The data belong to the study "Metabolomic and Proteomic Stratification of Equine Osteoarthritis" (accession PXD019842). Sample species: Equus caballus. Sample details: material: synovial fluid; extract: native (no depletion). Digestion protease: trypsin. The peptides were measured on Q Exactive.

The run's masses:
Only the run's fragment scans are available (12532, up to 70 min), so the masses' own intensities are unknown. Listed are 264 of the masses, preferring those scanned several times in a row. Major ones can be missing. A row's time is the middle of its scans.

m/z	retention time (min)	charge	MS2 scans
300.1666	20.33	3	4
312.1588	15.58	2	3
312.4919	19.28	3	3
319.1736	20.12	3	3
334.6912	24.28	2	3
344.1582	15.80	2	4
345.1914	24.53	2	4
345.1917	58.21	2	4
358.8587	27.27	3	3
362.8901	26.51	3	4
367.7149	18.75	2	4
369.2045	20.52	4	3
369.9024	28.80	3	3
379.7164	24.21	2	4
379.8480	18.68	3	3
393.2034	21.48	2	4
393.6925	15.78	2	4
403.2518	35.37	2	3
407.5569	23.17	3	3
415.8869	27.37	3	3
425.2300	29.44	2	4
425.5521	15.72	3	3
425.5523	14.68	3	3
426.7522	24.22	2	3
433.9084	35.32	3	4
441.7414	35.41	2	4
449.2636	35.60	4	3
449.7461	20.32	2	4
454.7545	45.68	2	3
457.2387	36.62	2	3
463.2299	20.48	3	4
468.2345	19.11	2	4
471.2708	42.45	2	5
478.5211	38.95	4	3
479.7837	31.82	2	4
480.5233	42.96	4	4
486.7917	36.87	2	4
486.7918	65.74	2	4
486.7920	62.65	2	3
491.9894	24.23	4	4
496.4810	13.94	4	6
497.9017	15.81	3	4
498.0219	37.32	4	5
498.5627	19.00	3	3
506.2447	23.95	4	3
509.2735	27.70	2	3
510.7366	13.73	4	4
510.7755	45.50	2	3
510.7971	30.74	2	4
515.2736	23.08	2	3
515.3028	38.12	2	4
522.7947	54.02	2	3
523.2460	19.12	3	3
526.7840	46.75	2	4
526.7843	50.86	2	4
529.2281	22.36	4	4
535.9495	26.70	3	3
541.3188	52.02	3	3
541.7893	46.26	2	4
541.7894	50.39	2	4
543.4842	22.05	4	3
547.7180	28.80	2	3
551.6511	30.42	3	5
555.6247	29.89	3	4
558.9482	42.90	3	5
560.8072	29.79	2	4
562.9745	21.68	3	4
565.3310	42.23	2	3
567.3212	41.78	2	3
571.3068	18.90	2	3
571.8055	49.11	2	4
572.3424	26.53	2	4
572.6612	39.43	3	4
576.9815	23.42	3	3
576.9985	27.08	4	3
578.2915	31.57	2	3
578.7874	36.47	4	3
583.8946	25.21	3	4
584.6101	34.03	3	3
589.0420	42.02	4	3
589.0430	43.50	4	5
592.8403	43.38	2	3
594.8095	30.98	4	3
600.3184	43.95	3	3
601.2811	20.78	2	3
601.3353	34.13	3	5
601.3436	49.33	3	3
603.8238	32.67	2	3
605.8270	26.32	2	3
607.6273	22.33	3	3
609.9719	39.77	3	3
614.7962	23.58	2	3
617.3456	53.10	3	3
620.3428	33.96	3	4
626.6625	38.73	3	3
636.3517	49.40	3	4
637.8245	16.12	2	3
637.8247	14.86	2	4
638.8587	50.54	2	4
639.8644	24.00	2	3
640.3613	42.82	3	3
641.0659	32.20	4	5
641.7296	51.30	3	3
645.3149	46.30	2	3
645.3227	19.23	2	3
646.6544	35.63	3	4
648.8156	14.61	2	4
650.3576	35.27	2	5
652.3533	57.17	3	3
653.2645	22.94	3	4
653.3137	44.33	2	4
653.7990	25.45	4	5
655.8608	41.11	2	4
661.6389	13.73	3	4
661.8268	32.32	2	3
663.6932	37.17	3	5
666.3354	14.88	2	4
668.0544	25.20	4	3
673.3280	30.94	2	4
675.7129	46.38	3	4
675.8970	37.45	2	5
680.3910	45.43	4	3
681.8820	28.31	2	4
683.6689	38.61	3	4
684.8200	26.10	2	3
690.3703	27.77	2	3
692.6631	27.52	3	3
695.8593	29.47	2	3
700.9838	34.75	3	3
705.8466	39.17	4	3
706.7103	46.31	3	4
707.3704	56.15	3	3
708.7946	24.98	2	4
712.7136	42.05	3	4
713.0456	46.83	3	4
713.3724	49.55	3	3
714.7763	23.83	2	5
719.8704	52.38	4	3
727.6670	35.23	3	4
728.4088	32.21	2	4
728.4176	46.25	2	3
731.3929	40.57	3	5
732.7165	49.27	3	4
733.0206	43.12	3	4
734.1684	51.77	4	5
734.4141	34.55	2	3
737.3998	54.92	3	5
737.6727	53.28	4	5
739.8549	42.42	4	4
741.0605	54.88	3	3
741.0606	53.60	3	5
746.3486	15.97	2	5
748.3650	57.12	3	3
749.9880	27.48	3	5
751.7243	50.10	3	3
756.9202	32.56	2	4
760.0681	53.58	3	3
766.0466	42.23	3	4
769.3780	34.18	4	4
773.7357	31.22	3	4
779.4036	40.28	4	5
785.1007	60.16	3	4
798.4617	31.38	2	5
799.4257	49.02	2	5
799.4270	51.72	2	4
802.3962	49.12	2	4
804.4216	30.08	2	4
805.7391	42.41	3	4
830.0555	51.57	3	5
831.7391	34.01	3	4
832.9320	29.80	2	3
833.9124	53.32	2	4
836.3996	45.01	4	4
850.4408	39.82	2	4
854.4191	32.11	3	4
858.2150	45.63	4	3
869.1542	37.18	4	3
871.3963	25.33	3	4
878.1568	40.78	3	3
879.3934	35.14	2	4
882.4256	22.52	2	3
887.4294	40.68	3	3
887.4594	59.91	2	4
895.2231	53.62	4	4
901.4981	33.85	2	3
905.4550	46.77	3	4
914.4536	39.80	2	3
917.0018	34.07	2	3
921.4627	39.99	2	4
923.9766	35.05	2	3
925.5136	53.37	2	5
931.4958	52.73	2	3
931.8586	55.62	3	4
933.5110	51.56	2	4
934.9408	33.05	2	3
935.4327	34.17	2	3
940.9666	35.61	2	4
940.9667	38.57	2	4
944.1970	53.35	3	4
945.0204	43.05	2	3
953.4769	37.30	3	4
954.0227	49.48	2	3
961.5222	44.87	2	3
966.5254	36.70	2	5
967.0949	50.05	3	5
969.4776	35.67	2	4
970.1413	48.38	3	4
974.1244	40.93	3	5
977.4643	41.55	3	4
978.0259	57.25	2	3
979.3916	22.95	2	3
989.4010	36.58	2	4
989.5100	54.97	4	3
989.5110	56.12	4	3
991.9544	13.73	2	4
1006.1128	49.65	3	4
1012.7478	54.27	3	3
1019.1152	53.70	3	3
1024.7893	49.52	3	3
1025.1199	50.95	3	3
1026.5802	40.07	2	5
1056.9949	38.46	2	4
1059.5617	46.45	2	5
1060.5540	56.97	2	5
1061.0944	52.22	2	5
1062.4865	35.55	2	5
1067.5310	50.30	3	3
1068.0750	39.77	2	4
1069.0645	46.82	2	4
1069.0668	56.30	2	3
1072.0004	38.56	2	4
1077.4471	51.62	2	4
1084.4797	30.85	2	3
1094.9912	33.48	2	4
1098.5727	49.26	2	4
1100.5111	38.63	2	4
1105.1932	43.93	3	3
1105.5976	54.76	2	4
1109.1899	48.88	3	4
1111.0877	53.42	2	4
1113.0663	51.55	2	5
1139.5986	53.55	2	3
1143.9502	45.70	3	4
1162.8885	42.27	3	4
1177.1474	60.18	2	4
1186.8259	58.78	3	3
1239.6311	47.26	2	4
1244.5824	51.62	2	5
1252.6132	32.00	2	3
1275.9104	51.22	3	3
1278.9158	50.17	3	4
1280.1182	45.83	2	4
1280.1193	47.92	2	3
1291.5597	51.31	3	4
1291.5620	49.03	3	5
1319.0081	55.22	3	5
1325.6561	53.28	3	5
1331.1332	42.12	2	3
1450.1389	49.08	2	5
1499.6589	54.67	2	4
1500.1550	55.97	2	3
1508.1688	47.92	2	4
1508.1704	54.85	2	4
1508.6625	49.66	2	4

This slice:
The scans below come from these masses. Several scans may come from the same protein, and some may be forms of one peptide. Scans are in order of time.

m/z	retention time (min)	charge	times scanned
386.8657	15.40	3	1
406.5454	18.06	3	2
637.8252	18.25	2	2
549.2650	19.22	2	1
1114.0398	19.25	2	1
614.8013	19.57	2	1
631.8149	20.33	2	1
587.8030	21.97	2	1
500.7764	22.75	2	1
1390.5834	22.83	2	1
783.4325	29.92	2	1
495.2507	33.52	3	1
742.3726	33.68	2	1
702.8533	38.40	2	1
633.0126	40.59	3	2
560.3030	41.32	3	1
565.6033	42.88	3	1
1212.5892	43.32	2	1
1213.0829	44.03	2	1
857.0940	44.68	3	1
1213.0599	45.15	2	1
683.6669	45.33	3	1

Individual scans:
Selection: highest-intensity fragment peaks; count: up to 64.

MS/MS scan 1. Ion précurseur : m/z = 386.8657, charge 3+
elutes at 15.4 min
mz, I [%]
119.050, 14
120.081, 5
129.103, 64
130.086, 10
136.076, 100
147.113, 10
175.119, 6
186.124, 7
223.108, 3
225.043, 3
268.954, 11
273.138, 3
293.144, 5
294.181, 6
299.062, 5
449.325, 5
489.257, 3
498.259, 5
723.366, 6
Possible sequences:
#1 KKNADYYEK | 55%
Fragment assignments: 147.113 -> y1 | 129.103 -> b2(2+) | 186.124 -> b3(2+) | 130.086 -> y1-17 | 136.076 -> immonium Y

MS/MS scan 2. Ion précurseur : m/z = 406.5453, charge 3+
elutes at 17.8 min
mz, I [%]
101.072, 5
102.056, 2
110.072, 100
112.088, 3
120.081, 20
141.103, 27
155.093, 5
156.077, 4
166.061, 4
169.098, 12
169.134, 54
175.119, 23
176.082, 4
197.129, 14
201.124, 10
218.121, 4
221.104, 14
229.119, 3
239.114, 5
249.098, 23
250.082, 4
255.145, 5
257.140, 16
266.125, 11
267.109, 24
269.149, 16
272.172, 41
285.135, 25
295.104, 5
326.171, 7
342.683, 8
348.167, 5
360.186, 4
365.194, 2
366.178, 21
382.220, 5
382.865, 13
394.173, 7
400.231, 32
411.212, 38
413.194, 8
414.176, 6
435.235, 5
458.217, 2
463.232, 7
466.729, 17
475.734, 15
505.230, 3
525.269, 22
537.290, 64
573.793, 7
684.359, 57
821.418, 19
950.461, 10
Possible sequences:
#1 APVEHFHQPR | 99%
Fragment assignments: 175.119 -> y1 | 272.172 -> y2 | 400.231 -> y3 | 537.290 -> y4 | 269.149 -> y4(2+) | 684.359 -> y5 | 342.683 -> y5(2+) | 821.418 -> y6 | 411.212 -> y6(2+) | 950.461 -> y7 | 475.734 -> y7(2+) | 525.269 -> y8(2+) | 573.793 -> y9(2+) | 382.865 -> y9(3+) | 169.098 -> b2 | 255.145 -> y2-17 | 382.220 -> y3-18 | 466.729 -> y7-18(2+) | 141.103 -> a2 | 169.134 -> int. PV-28 | 197.129 -> int. PV | 201.124 -> int. VE-28 | 229.119 -> int. VE | 239.114 -> int. EH-28 | 249.098 -> int. EH-18 | 257.140 -> int. HF-28 | 266.125 -> int. HQ | 267.109 -> int. EH | 285.135 -> int. HF | 326.171 -> int. PVE | 348.167 -> int. VEH-18 | 366.178 -> int. VEH | 413.194 -> int. FHQ | 414.176 -> int. EHF | 463.232 -> int. PVEH | 101.072 -> immonium Q | 102.056 -> immonium E | 110.072 -> immonium H | 112.088 -> immonium R-17 | 120.081 -> immonium F

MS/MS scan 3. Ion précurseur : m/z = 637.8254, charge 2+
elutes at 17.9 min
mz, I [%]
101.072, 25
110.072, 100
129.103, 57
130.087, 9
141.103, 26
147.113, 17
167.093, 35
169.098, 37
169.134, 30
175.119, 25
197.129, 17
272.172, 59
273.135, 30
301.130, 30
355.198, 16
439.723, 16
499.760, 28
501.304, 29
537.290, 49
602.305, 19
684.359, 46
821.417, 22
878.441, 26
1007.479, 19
Relative to scan 2, the neutral mass is about 57.02 Da heavier. The peaks in common include scan 2's b2, y1, y2, y4 and y5. Shifted by that mass, divided by the ion's charge: that scan's y6 to 878.441, y6(2+) to 439.723, y7 to 1007.479, y9(2+) to 602.305.
Possible sequences:
#1 APVEH(cam)FHQPR | 75%
Fragment assignments: 175.119 -> y1 | 272.172 -> y2 | 537.290 -> y4 | 684.359 -> y5 | 878.441 -> y6 | 439.723 -> y6(2+) | 1007.479 -> y7 | 602.305 -> y9(2+) | 169.098 -> b2 | 141.103 -> a2 | 169.134 -> int. PV-28 | 197.129 -> int. PV | 101.072 -> immonium Q | 110.072 -> immonium H

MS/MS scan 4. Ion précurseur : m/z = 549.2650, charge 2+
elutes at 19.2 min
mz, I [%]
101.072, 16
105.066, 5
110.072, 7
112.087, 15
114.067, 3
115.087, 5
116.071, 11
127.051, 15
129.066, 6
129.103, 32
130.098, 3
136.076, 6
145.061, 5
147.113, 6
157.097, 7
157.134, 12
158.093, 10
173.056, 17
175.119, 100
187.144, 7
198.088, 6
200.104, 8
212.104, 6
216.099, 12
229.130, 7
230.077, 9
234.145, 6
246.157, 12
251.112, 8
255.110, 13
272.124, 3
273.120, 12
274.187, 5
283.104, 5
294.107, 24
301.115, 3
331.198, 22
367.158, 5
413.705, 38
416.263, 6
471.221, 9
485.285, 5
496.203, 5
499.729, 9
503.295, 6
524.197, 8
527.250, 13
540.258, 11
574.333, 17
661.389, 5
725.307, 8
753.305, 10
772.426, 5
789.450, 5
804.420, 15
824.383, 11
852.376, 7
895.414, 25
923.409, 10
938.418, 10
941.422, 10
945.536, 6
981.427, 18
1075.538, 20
Possible sequences:
#1 VGDTEASAVAR plus a sodium ion in place of a proton (+21.982 Da), site not determined | 90%
Fragment assignments: 175.119 -> y1 | 246.157 -> y2 | 416.263 -> y4 | 503.295 -> y5 | 574.333 -> y6 | 804.420 -> y8 | 471.221 -> y9(2+) | 499.729 -> y10(2+) | 157.097 -> b2 | 294.107 -> b3 | 524.197 -> b5 | 753.305 -> b8 | 852.376 -> b9 | 923.409 -> b10 | 158.093 -> y1-17 | 229.130 -> y2-17 | 485.285 -> y5-18 | 981.427 -> y10-17 | 129.103 -> a2 | 496.203 -> a5 | 725.307 -> a8 | 824.383 -> a9 | 895.414 -> a10 | 540.258 -> precursor-18(2+) | 112.087 -> immonium R-17

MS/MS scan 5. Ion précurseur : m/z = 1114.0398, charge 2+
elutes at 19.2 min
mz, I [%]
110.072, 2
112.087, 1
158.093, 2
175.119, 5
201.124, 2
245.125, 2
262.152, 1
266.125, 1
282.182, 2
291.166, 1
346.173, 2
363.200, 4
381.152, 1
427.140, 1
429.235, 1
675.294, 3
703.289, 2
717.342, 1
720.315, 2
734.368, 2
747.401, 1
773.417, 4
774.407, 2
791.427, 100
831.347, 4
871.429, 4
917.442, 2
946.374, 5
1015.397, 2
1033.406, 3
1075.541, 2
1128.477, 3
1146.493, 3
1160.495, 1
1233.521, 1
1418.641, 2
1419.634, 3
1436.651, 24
Possible sequences:
#1 NWRPYC(cam)GMLSKSDIKESR | 35%
Fragment assignments: 175.119 -> y1 | 262.152 -> y2 | 747.401 -> y6 | 717.342 -> b5 | 158.093 -> y1-17 | 245.125 -> y2-17 | 1160.495 -> b9-18 | 429.235 -> a3 | 112.087 -> immonium R-17

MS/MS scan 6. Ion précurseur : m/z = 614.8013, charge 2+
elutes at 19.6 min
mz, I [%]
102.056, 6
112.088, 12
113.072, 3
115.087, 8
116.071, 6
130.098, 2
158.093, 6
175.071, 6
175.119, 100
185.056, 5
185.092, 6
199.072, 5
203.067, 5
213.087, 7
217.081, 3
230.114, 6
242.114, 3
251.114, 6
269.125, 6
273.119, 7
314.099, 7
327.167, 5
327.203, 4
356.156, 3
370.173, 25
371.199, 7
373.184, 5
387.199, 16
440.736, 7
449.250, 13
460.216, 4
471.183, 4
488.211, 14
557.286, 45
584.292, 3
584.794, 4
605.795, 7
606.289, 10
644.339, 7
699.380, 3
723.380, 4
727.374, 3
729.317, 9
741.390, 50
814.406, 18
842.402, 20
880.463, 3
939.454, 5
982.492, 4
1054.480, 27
Possible sequences:
#1 DSERPSGIPDR | 99%
Fragment assignments: 175.119 -> y1 | 387.199 -> y3 | 644.339 -> y6 | 741.390 -> y7 | 371.199 -> y7(2+) | 449.250 -> y8(2+) | 557.286 -> y10(2+) | 203.067 -> b2 | 488.211 -> b4 | 729.317 -> b7 | 842.402 -> b8 | 939.454 -> b9 | 1054.480 -> b10 | 158.093 -> y1-17 | 273.119 -> y2-17 | 370.173 -> y3-17 | 723.380 -> y7-18 | 880.463 -> y8-17 | 440.736 -> y8-17(2+) | 185.056 -> b2-18 | 314.099 -> b3-18 | 471.183 -> b4-17 | 356.156 -> b7-18(2+) | 175.071 -> a2 | 460.216 -> a4 | 814.406 -> a8 | 605.795 -> precursor-18(2+) | 606.289 -> precursor-17(2+) | 185.092 -> int. PS | 199.072 -> int. SE-18 | 213.087 -> int. PD | 217.081 -> int. SE | 242.114 -> int. PSG | 373.184 -> int. SER | 102.056 -> immonium E | 112.088 -> immonium R-17

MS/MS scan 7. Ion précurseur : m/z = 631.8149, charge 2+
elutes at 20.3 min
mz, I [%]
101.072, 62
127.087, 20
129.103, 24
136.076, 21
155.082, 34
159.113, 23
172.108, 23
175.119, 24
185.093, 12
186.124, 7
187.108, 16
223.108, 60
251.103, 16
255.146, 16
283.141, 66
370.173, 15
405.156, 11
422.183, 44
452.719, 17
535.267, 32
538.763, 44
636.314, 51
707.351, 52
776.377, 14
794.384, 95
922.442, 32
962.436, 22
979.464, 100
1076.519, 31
Possible sequences:
#1 VSPGQSATISC(cam)R | 99%
Fragment assignments: 175.119 -> y1 | 422.183 -> y3 | 535.267 -> y4 | 636.314 -> y5 | 707.351 -> y6 | 794.384 -> y7 | 922.442 -> y8 | 979.464 -> y9 | 1076.519 -> y10 | 538.763 -> y10(2+) | 187.108 -> b2 | 405.156 -> y3-17 | 776.377 -> y7-18 | 452.719 -> y8-18(2+) | 962.436 -> y9-17 | 159.113 -> a2 | 127.087 -> int. PG-28 | 155.082 -> int. PG | 185.093 -> int. SP | 283.141 -> int. PGQ | 370.173 -> int. SPGQ | 101.072 -> immonium Q

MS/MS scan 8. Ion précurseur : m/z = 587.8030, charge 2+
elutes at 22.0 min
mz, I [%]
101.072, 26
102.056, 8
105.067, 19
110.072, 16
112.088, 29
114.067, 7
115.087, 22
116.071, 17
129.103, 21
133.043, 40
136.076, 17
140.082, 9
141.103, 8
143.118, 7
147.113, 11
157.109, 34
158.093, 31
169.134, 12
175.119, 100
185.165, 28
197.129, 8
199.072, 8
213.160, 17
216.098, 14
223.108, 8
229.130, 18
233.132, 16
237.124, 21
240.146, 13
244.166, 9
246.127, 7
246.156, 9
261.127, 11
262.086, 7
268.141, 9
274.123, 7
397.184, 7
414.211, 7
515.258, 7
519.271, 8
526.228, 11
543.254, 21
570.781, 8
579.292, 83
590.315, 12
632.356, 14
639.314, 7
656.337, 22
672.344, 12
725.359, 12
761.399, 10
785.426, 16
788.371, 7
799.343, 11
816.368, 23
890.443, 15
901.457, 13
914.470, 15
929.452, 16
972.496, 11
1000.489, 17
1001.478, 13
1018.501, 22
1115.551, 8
Possible sequences:
#1 RQEELC(cam)LAR | 99%
Fragment assignments: 175.119 -> y1 | 246.156 -> y2 | 519.271 -> y4 | 632.356 -> y5 | 761.399 -> y6 | 890.443 -> y7 | 1018.501 -> y8 | 414.211 -> b3 | 543.254 -> b4 | 656.337 -> b5 | 816.368 -> b6 | 929.452 -> b7 | 1000.489 -> b8 | 157.109 -> y1-18 | 158.093 -> y1-17 | 229.130 -> y2-17 | 1001.478 -> y8-17 | 268.141 -> b2-17 | 397.184 -> b3-17 | 526.228 -> b4-17 | 639.314 -> b5-17 | 799.343 -> b6-17 | 515.258 -> a4 | 788.371 -> a6 | 901.457 -> a7 | 972.496 -> a8 | 579.292 -> precursor-17(2+) | 246.127 -> int. LC(cam)-28 | 274.123 -> int. LC(cam) | 101.072 -> immonium Q | 102.056 -> immonium E | 112.088 -> immonium R-17 | 133.043 -> immonium C(cam)

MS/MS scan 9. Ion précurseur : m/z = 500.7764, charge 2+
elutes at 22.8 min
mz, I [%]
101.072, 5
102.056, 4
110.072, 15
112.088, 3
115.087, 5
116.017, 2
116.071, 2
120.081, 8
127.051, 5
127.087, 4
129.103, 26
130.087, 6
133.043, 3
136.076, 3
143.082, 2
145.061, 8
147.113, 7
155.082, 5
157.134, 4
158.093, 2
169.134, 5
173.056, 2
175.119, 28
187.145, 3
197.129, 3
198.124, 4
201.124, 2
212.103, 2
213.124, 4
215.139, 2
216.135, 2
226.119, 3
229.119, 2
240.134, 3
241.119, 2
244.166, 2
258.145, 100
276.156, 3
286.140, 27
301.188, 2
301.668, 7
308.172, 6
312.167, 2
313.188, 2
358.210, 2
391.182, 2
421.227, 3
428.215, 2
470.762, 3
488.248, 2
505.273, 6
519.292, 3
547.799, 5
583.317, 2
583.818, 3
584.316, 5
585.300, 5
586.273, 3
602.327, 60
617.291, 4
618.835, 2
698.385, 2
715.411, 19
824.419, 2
Possible sequences:
#1 (cam)-DLLPSKDR | 80%
#2 D(cam)LLPSKDR | 5%
Positional isomers that this scan does not fully resolve.
Fragment assignments (top candidate): 175.119 -> y1 | 505.273 -> y4 | 602.327 -> y5 | 301.668 -> y5(2+) | 715.411 -> y6 | 358.210 -> y6(2+) | 173.056 -> b1 | 286.140 -> b2 | 158.093 -> y1-17 | 488.248 -> y4-17 | 584.316 -> y5-18 | 585.300 -> y5-17 | 698.385 -> y6-17 | 145.061 -> a1 | 258.145 -> a2 | 198.124 -> int. SK-18 | 216.135 -> int. SK | 313.188 -> int. PSK | 428.215 -> int. PSKD | 112.088 -> immonium R-17

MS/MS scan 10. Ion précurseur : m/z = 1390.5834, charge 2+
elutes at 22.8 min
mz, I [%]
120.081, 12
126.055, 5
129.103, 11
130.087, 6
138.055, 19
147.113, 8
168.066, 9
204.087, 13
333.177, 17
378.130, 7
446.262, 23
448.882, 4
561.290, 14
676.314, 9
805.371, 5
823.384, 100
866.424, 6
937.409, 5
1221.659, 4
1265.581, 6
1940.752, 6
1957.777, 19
Possible sequences: no confident match

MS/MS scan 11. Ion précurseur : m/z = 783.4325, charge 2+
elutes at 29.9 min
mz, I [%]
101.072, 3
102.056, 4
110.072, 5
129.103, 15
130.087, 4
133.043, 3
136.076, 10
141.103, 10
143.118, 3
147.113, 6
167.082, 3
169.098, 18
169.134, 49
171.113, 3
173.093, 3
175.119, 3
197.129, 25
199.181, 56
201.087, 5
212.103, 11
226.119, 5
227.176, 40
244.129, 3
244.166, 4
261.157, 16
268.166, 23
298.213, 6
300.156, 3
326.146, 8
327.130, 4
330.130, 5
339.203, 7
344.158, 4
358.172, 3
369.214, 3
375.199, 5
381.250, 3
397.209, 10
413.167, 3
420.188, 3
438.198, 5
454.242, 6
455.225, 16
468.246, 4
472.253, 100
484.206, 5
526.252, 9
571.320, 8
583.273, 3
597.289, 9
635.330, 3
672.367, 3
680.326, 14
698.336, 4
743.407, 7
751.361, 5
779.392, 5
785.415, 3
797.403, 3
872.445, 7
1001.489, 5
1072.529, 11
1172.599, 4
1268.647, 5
Possible sequences:
#1 LIAPVAEEATVPNNK | 99%
Fragment assignments: 147.113 -> y1 | 261.157 -> y2 | 375.199 -> y3 | 472.253 -> y4 | 571.320 -> y5 | 672.367 -> y6 | 743.407 -> y7 | 872.445 -> y8 | 1001.489 -> y9 | 1072.529 -> y10 | 1268.647 -> y12 | 227.176 -> b2 | 298.213 -> b3 | 129.103 -> y1-18 | 130.087 -> y1-17 | 244.129 -> y2-17 | 358.172 -> y3-17 | 454.242 -> y4-18 | 455.225 -> y4-17 | 199.181 -> a2 | 141.103 -> int. AP-28 | 143.118 -> int. VA-28 | 169.098 -> int. AP | 169.134 -> int. PV-28 | 171.113 -> int. VA | 173.093 -> int. AT | 197.129 -> int. PV | 201.087 -> int. AE | 212.103 -> int. PN | 268.166 -> int. APV | 300.156 -> int. VAE | 326.146 -> int. PNN | 330.130 -> int. AEE | 339.203 -> int. APVA | 369.214 -> int. ATVP | 381.250 -> int. IAPV | 397.209 -> int. PVAE | 526.252 -> int. PVAEE | 597.289 -> int. PVAEEA | 102.056 -> immonium E

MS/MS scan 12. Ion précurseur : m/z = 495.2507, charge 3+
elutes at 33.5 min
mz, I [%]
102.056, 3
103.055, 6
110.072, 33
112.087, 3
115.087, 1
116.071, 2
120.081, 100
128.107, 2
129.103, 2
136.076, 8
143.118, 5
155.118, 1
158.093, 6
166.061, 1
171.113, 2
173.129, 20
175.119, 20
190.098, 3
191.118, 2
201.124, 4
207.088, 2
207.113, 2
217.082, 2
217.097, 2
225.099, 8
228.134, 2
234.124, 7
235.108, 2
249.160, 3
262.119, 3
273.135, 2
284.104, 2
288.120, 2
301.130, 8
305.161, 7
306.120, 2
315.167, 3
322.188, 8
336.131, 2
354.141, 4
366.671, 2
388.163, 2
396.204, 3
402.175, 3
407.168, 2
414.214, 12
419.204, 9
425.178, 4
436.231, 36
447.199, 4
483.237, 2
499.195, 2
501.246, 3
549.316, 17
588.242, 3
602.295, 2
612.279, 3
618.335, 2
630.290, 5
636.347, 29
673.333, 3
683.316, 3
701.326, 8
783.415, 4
Possible sequences:
#1 LYHSEAFSINFR | 99%
Fragment assignments: 175.119 -> y1 | 322.188 -> y2 | 436.231 -> y3 | 549.316 -> y4 | 636.347 -> y5 | 783.415 -> y6 | 414.214 -> b3 | 501.246 -> b4 | 630.290 -> b5 | 701.326 -> b6 | 158.093 -> y1-17 | 305.161 -> y2-17 | 419.204 -> y3-17 | 618.335 -> y5-18 | 396.204 -> b3-18 | 483.237 -> b4-18 | 612.279 -> b5-18 | 683.316 -> b6-18 | 249.160 -> a2 | 602.295 -> a5 | 673.333 -> a6 | 173.129 -> int. SI-28 | 201.124 -> int. SI | 207.088 -> int. HS-18 | 207.113 -> int. FS-28 | 217.082 -> int. SE | 217.097 -> int. FS-18 | 225.099 -> int. HS | 228.134 -> int. IN | 234.124 -> int. NF-28 | 235.108 -> int. FS | 262.119 -> int. NF | 273.135 -> int. YH-28 | 288.120 -> int. SEA | 301.130 -> int. YH | 315.167 -> int. SIN | 336.131 -> int. HSE-18 | 354.141 -> int. HSE | 388.163 -> int. YHS | 425.178 -> int. HSEA | 102.056 -> immonium E | 110.072 -> immonium H | 112.087 -> immonium R-17 | 120.081 -> immonium F | 136.076 -> immonium Y

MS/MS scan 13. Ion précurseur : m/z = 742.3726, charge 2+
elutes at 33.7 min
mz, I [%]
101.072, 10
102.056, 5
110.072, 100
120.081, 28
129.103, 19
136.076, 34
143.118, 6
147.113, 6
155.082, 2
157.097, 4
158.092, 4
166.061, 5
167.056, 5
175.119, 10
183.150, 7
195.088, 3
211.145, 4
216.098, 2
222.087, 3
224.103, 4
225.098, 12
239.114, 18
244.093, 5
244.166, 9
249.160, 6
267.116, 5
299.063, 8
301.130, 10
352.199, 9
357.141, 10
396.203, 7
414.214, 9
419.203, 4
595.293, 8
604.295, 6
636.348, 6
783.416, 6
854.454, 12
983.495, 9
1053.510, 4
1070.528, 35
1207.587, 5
Same neutral mass as scan 12, at another charge and at about the same time. Shared peaks include scan 12's b3, y1, y5 and y6.
Possible sequences:
#1 LYHSEAFSINFR | 99%
Fragment assignments: 175.119 -> y1 | 636.348 -> y5 | 783.416 -> y6 | 854.454 -> y7 | 983.495 -> y8 | 1070.528 -> y9 | 1207.587 -> y10 | 604.295 -> y10(2+) | 414.214 -> b3 | 158.092 -> y1-17 | 419.203 -> y3-17 | 1053.510 -> y9-17 | 595.293 -> y10-18(2+) | 396.203 -> b3-18 | 249.160 -> a2 | 225.098 -> int. HS | 301.130 -> int. YH | 102.056 -> immonium E | 110.072 -> immonium H | 120.081 -> immonium F | 136.076 -> immonium Y

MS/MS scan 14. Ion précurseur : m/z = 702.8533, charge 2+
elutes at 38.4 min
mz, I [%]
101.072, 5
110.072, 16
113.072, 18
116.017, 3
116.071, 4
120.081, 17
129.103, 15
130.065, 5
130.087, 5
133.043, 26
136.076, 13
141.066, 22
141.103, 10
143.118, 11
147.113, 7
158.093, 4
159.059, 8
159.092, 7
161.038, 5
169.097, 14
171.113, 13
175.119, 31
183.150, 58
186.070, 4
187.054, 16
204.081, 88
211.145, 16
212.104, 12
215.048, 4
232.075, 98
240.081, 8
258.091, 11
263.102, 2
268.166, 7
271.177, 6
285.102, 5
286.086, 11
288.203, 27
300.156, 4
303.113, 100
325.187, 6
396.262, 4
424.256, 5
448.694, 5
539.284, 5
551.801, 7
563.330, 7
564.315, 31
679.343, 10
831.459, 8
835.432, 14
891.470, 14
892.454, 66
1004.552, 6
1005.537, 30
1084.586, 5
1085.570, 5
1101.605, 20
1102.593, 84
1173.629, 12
Possible sequences:
#1 C(cam)AAPLGGVDFQ(deam)LR | 98%
Fragment assignments: 175.119 -> y1 | 288.203 -> y2 | 564.315 -> y4 | 679.343 -> y5 | 835.432 -> y7 | 892.454 -> y8 | 1005.537 -> y9 | 1102.593 -> y10 | 551.801 -> y10(2+) | 1173.629 -> y11 | 232.075 -> b2 | 303.113 -> b3 | 158.093 -> y1-17 | 271.177 -> y2-17 | 1084.586 -> y10-18 | 1085.570 -> y10-17 | 285.102 -> b3-18 | 133.043 -> a1 | 204.081 -> a2 | 141.103 -> int. AP-28 | 143.118 -> int. LG-28 | 169.097 -> int. AP | 171.113 -> int. LG | 183.150 -> int. PL-28 | 211.145 -> int. PL | 263.102 -> int. DF | 268.166 -> int. PLG | 325.187 -> int. PLGG | 424.256 -> int. PLGGV | 539.284 -> int. PLGGVD | 120.081 -> immonium F

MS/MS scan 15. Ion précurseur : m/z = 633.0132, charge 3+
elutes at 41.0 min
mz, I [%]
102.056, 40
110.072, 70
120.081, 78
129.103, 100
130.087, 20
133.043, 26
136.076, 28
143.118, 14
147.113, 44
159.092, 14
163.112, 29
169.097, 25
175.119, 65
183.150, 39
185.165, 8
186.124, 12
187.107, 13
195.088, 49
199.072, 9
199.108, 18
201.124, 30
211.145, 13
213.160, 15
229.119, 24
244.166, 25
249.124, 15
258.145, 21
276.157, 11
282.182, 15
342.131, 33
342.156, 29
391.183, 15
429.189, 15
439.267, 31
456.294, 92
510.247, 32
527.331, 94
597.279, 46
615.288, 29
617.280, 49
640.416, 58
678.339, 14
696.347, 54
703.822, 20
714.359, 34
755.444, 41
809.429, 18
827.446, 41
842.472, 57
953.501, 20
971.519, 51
Possible sequences:
#1 GHFSVSVLVESDIAPIAR | 99%
Fragment assignments: 175.119 -> y1 | 456.294 -> y4 | 527.331 -> y5 | 640.416 -> y6 | 755.444 -> y7 | 842.472 -> y8 | 971.519 -> y9 | 195.088 -> b2 | 342.156 -> b3 | 429.189 -> b4 | 615.288 -> b6 | 714.359 -> b7 | 827.446 -> b8 | 439.267 -> y4-17 | 953.501 -> y9-18 | 510.247 -> b5-18 | 597.279 -> b6-18 | 696.347 -> b7-18 | 809.429 -> b8-18 | 169.097 -> int. AP | 183.150 -> int. PI-28 | 185.165 -> int. VL-28 | 187.107 -> int. SV | 201.124 -> int. VE-28 | 211.145 -> int. PI | 213.160 -> int. VL | 229.119 -> int. VE | 282.182 -> int. IAP | 102.056 -> immonium E | 110.072 -> immonium H | 120.081 -> immonium F

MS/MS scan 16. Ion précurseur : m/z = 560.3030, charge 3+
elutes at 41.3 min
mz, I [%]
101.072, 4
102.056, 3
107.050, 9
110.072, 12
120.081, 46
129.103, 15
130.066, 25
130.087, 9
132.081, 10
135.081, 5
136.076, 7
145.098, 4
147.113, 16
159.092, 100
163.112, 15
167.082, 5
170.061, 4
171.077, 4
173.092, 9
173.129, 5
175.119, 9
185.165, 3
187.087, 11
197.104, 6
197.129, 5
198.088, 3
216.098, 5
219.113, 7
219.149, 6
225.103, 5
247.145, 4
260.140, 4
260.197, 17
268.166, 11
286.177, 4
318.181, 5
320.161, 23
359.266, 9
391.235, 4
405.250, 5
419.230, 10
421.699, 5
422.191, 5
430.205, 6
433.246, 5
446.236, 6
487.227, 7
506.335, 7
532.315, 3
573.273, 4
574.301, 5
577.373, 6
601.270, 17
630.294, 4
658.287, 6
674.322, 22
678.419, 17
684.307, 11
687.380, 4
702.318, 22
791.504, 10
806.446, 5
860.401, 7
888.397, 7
Possible sequences:
#1 GRSEGNTWLTAFVLK | 99%
Fragment assignments: 147.113 -> y1 | 260.197 -> y2 | 359.266 -> y3 | 506.335 -> y4 | 577.373 -> y5 | 678.419 -> y6 | 791.504 -> y7 | 430.205 -> b4 | 487.227 -> b5 | 601.270 -> b6 | 702.318 -> b7 | 888.397 -> b8 | 129.103 -> y1-18 | 130.087 -> y1-17 | 197.104 -> b2-17 | 684.307 -> b7-18 | 573.273 -> a6 | 674.322 -> a7 | 860.401 -> a8 | 145.098 -> int. TA-28 | 173.092 -> int. TA | 198.088 -> int. NT-18 | 216.098 -> int. NT | 219.113 -> int. AF | 219.149 -> int. FV-28 | 247.145 -> int. FV | 268.166 -> int. LTA-18 | 286.177 -> int. LTA | 318.181 -> int. AFV | 320.161 -> int. TAF | 419.230 -> int. TAFV | 433.246 -> int. LTAF | 102.056 -> immonium E | 120.081 -> immonium F | 159.092 -> immonium W

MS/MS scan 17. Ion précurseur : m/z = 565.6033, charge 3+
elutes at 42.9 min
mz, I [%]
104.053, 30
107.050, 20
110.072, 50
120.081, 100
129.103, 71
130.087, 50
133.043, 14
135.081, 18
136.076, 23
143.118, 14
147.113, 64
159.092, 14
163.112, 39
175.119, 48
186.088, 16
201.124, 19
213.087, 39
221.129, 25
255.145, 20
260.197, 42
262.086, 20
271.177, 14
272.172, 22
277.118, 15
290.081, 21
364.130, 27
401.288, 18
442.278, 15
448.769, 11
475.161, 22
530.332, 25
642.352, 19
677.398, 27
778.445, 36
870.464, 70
Possible sequences:
#1 C(cam)EGQMPDVTFELLR | 99%
Fragment assignments: 175.119 -> y1 | 401.288 -> y3 | 530.332 -> y4 | 677.398 -> y5 | 778.445 -> y6 | 290.081 -> b2 | 475.161 -> b4 | 271.177 -> y2-17 | 133.043 -> a1 | 262.086 -> a2 | 104.053 -> immonium M | 120.081 -> immonium F

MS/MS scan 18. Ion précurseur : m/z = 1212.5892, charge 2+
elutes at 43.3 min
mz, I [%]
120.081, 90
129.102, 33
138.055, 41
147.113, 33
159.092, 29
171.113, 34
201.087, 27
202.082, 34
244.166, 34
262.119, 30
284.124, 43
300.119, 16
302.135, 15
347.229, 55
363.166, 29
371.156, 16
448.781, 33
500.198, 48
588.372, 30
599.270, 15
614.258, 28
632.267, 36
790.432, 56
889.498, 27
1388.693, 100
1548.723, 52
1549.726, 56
Possible sequences:
#1 EATFNSLLC(cam)PSDAEVSDQLSLK | 90%
Fragment assignments: 147.113 -> y1 | 347.229 -> y3 | 588.372 -> y5 | 790.432 -> y7 | 889.498 -> y8 | 1388.693 -> y13 | 1548.723 -> y14 | 201.087 -> b2 | 302.135 -> b3 | 129.102 -> y1-18 | 284.124 -> b3-18 | 632.267 -> b6-18 | 202.082 -> int. NS | 262.119 -> int. FN | 300.119 -> int. PSD | 363.166 -> int. TFN | 371.156 -> int. PSDA | 500.198 -> int. PSDAE | 599.270 -> int. PSDAEV | 120.081 -> immonium F | 1549.726 -> y14 isotope

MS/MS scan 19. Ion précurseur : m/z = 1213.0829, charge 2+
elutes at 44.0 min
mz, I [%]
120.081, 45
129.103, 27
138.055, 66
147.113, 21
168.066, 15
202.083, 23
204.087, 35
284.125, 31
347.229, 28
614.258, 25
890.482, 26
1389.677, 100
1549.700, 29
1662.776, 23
Compared with scan 18, this peptide measures about 0.99 Da heavier. Shared peaks include that scan's y1 and y3. Moved by the same mass: that scan's y8 to 890.482, y13 to 1389.677, y14 to 1549.700.
Possible sequences:
#1 EATFNSLLC(cam)PSDAEVSDQ(deam)LSLK | 80%
Fragment assignments: 147.113 -> y1 | 347.229 -> y3 | 890.482 -> y8 | 1389.677 -> y13 | 1549.700 -> y14 | 1662.776 -> y15 | 129.103 -> y1-18 | 284.125 -> b3-18 | 202.083 -> int. NS | 120.081 -> immonium F

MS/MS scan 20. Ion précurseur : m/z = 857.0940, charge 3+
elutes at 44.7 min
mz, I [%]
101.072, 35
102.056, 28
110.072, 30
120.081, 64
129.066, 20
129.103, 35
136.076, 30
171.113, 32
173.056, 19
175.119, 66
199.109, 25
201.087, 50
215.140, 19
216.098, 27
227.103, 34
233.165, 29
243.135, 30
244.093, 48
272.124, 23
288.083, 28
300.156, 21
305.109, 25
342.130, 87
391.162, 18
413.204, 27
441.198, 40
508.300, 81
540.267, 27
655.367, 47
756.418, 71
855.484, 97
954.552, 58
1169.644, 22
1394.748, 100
Possible sequences:
#1 GDDQFLEVAEAPEDVVVTFPVHR | 90%
Fragment assignments: 175.119 -> y1 | 508.300 -> y4 | 655.367 -> y5 | 756.418 -> y6 | 855.484 -> y7 | 954.552 -> y8 | 1394.748 -> y12 | 173.056 -> b2 | 288.083 -> b3 | 171.113 -> int. VA | 199.109 -> int. PE-28 | 201.087 -> int. AE | 215.140 -> int. LE-28 | 216.098 -> int. DQ-28 | 227.103 -> int. PE | 243.135 -> int. LE | 244.093 -> int. DQ | 272.124 -> int. AEA | 300.156 -> int. EVA | 342.130 -> int. PED | 391.162 -> int. DQF | 441.198 -> int. PEDV | 540.267 -> int. PEDVV | 101.072 -> immonium Q | 102.056 -> immonium E | 110.072 -> immonium H | 120.081 -> immonium F

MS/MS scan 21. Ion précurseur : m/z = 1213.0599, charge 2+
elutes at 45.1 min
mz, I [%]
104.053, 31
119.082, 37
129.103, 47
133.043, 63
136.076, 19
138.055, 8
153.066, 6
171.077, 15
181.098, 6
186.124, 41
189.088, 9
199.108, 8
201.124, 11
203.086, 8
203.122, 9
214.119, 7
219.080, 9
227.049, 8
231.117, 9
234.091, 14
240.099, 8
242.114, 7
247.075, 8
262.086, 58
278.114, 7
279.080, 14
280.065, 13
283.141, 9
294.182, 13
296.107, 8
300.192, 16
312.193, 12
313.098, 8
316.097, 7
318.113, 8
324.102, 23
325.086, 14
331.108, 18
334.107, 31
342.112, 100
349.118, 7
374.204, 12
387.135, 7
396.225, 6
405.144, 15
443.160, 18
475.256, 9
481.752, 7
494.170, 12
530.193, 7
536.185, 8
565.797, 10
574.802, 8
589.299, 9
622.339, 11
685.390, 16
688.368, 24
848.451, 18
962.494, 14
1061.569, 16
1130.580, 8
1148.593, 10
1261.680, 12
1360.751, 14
Possible sequences:
#1 STGKPTLYNVSLVMSDMASTC(cam)Y | 99%
Fragment assignments: 342.112 -> y2 | 443.160 -> y3 | 530.193 -> y4 | 189.088 -> b2 | 374.204 -> b4 | 685.390 -> b7 | 848.451 -> b8 | 962.494 -> b9 | 1061.569 -> b10 | 1148.593 -> b11 | 574.802 -> b11(2+) | 1261.680 -> b12 | 1360.751 -> b13 | 324.102 -> y2-18 | 171.077 -> b2-18 | 1130.580 -> b11-18 | 565.797 -> b11-18(2+) | 622.339 -> b12-18(2+) | 294.182 -> int. PTL-18 | 300.192 -> int. VSL | 312.193 -> int. PTL | 316.097 -> int. MSD-18 | 318.113 -> int. DMA | 331.108 -> int. STC(cam)-18 | 334.107 -> int. MSD | 349.118 -> int. STC(cam) | 405.144 -> int. SDMA | 475.256 -> int. PTLY | 589.299 -> int. PTLYN | 688.368 -> int. PTLYNV | 104.053 -> immonium M | 133.043 -> immonium C(cam) | 136.076 -> immonium Y

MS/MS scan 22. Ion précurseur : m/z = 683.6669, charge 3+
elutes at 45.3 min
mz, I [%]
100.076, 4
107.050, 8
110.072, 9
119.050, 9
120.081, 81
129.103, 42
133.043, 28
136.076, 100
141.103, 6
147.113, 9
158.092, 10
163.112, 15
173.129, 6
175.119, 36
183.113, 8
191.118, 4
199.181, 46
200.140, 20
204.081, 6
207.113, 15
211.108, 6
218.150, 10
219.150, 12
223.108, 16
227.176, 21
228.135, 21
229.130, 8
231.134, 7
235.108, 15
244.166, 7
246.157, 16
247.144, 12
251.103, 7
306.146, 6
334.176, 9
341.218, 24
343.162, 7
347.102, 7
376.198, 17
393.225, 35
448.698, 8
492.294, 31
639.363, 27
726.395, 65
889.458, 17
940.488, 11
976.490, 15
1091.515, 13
Possible sequences:
#1 LLNLDGTC(cam)ADSYSFVFAR | 99%
Fragment assignments: 175.119 -> y1 | 246.157 -> y2 | 393.225 -> y3 | 492.294 -> y4 | 639.363 -> y5 | 726.395 -> y6 | 889.458 -> y7 | 976.490 -> y8 | 1091.515 -> y9 | 227.176 -> b2 | 341.218 -> b3 | 158.092 -> y1-17 | 229.130 -> y2-17 | 376.198 -> y3-17 | 199.181 -> a2 | 200.140 -> int. LN-28 | 207.113 -> int. SF-28 | 219.150 -> int. FV-28 | 223.108 -> int. SY-28 | 228.135 -> int. LN | 235.108 -> int. SF | 247.144 -> int. FV | 251.103 -> int. SY | 334.176 -> int. SFV | 343.162 -> int. NLD | 347.102 -> int. C(cam)AD | 120.081 -> immonium F | 133.043 -> immonium C(cam) | 136.076 -> immonium Y

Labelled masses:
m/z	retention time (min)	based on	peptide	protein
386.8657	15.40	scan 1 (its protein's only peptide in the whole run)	KKNADYYEK (uncertain)	ASH1L, if the peptide is right (rests on one peptide)
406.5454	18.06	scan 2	APVEHFHQPR	A2M
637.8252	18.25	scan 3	APVEH(cam)FHQPR (uncertain)	A2M, if the peptide is right
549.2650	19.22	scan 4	VGDTEASAVAR with a sodium ion in place of a proton (+21.982 Da); the site is not settled	A1BG
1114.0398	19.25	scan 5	NWRPYC(cam)GMLSKSDIKESR (only a guess)	-
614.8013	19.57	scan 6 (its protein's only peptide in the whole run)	DSERPSGIPDR	IGL (rests on one peptide)
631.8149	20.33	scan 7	VSPGQSATISC(cam)R	Ig-like domain-containing protein (F6TED1)
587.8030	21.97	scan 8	RQEELC(cam)LAR	RBP4
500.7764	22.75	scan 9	(cam)-DLLPSKDR (site uncertain)	FGA
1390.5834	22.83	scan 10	unlabelled	-
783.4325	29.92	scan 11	LIAPVAEEATVPNNK	LDHB
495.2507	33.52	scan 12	LYHSEAFSINFR	Alpha-1-antiproteinase 2 (P38029)
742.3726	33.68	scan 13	LYHSEAFSINFR	Alpha-1-antiproteinase 2 (P38029)
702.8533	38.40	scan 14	C(cam)AAPLGGVDFQ(deam)LR	A1BG
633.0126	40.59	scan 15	GHFSVSVLVESDIAPIAR	A2M
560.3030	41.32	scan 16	GRSEGNTWLTAFVLK	A2M
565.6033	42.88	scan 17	C(cam)EGQMPDVTFELLR	A1BG
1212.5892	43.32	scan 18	EATFNSLLC(cam)PSDAEVSDQLSLK	A2M
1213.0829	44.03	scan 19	EATFNSLLC(cam)PSDAEVSDQ(deam)LSLK (uncertain)	A2M, if the peptide is right
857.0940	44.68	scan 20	GDDQFLEVAEAPEDVVVTFPVHR	A1BG
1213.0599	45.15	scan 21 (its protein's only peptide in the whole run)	STGKPTLYNVSLVMSDMASTC(cam)Y	IGHM (rests on one peptide)
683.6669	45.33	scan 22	LLNLDGTC(cam)ADSYSFVFAR	RBP4

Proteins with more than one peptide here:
- Scans 2, 15, 16 and 18: 4 peptides of Alpha-2-macroglobulin (A2M, F6RI47). These scans cover residues 522-539, 916-937, 1036-1050 and 1194-1203 of its 1476 residues. Scans 3 and 19 may belong here too.
- Scans 4, 14, 17 and 20: 4 peptides of Alpha-1-B glycoprotein (A1BG, F6VJR6). These scans cover residues 157-179, 235-247 and 433-457 of its 506 residues.
- Scans 8 and 22: 2 peptides of Retinol-binding protein 4 (RBP4, Q28369). These scans cover residues 140-157 and 173-181 of its 201 residues.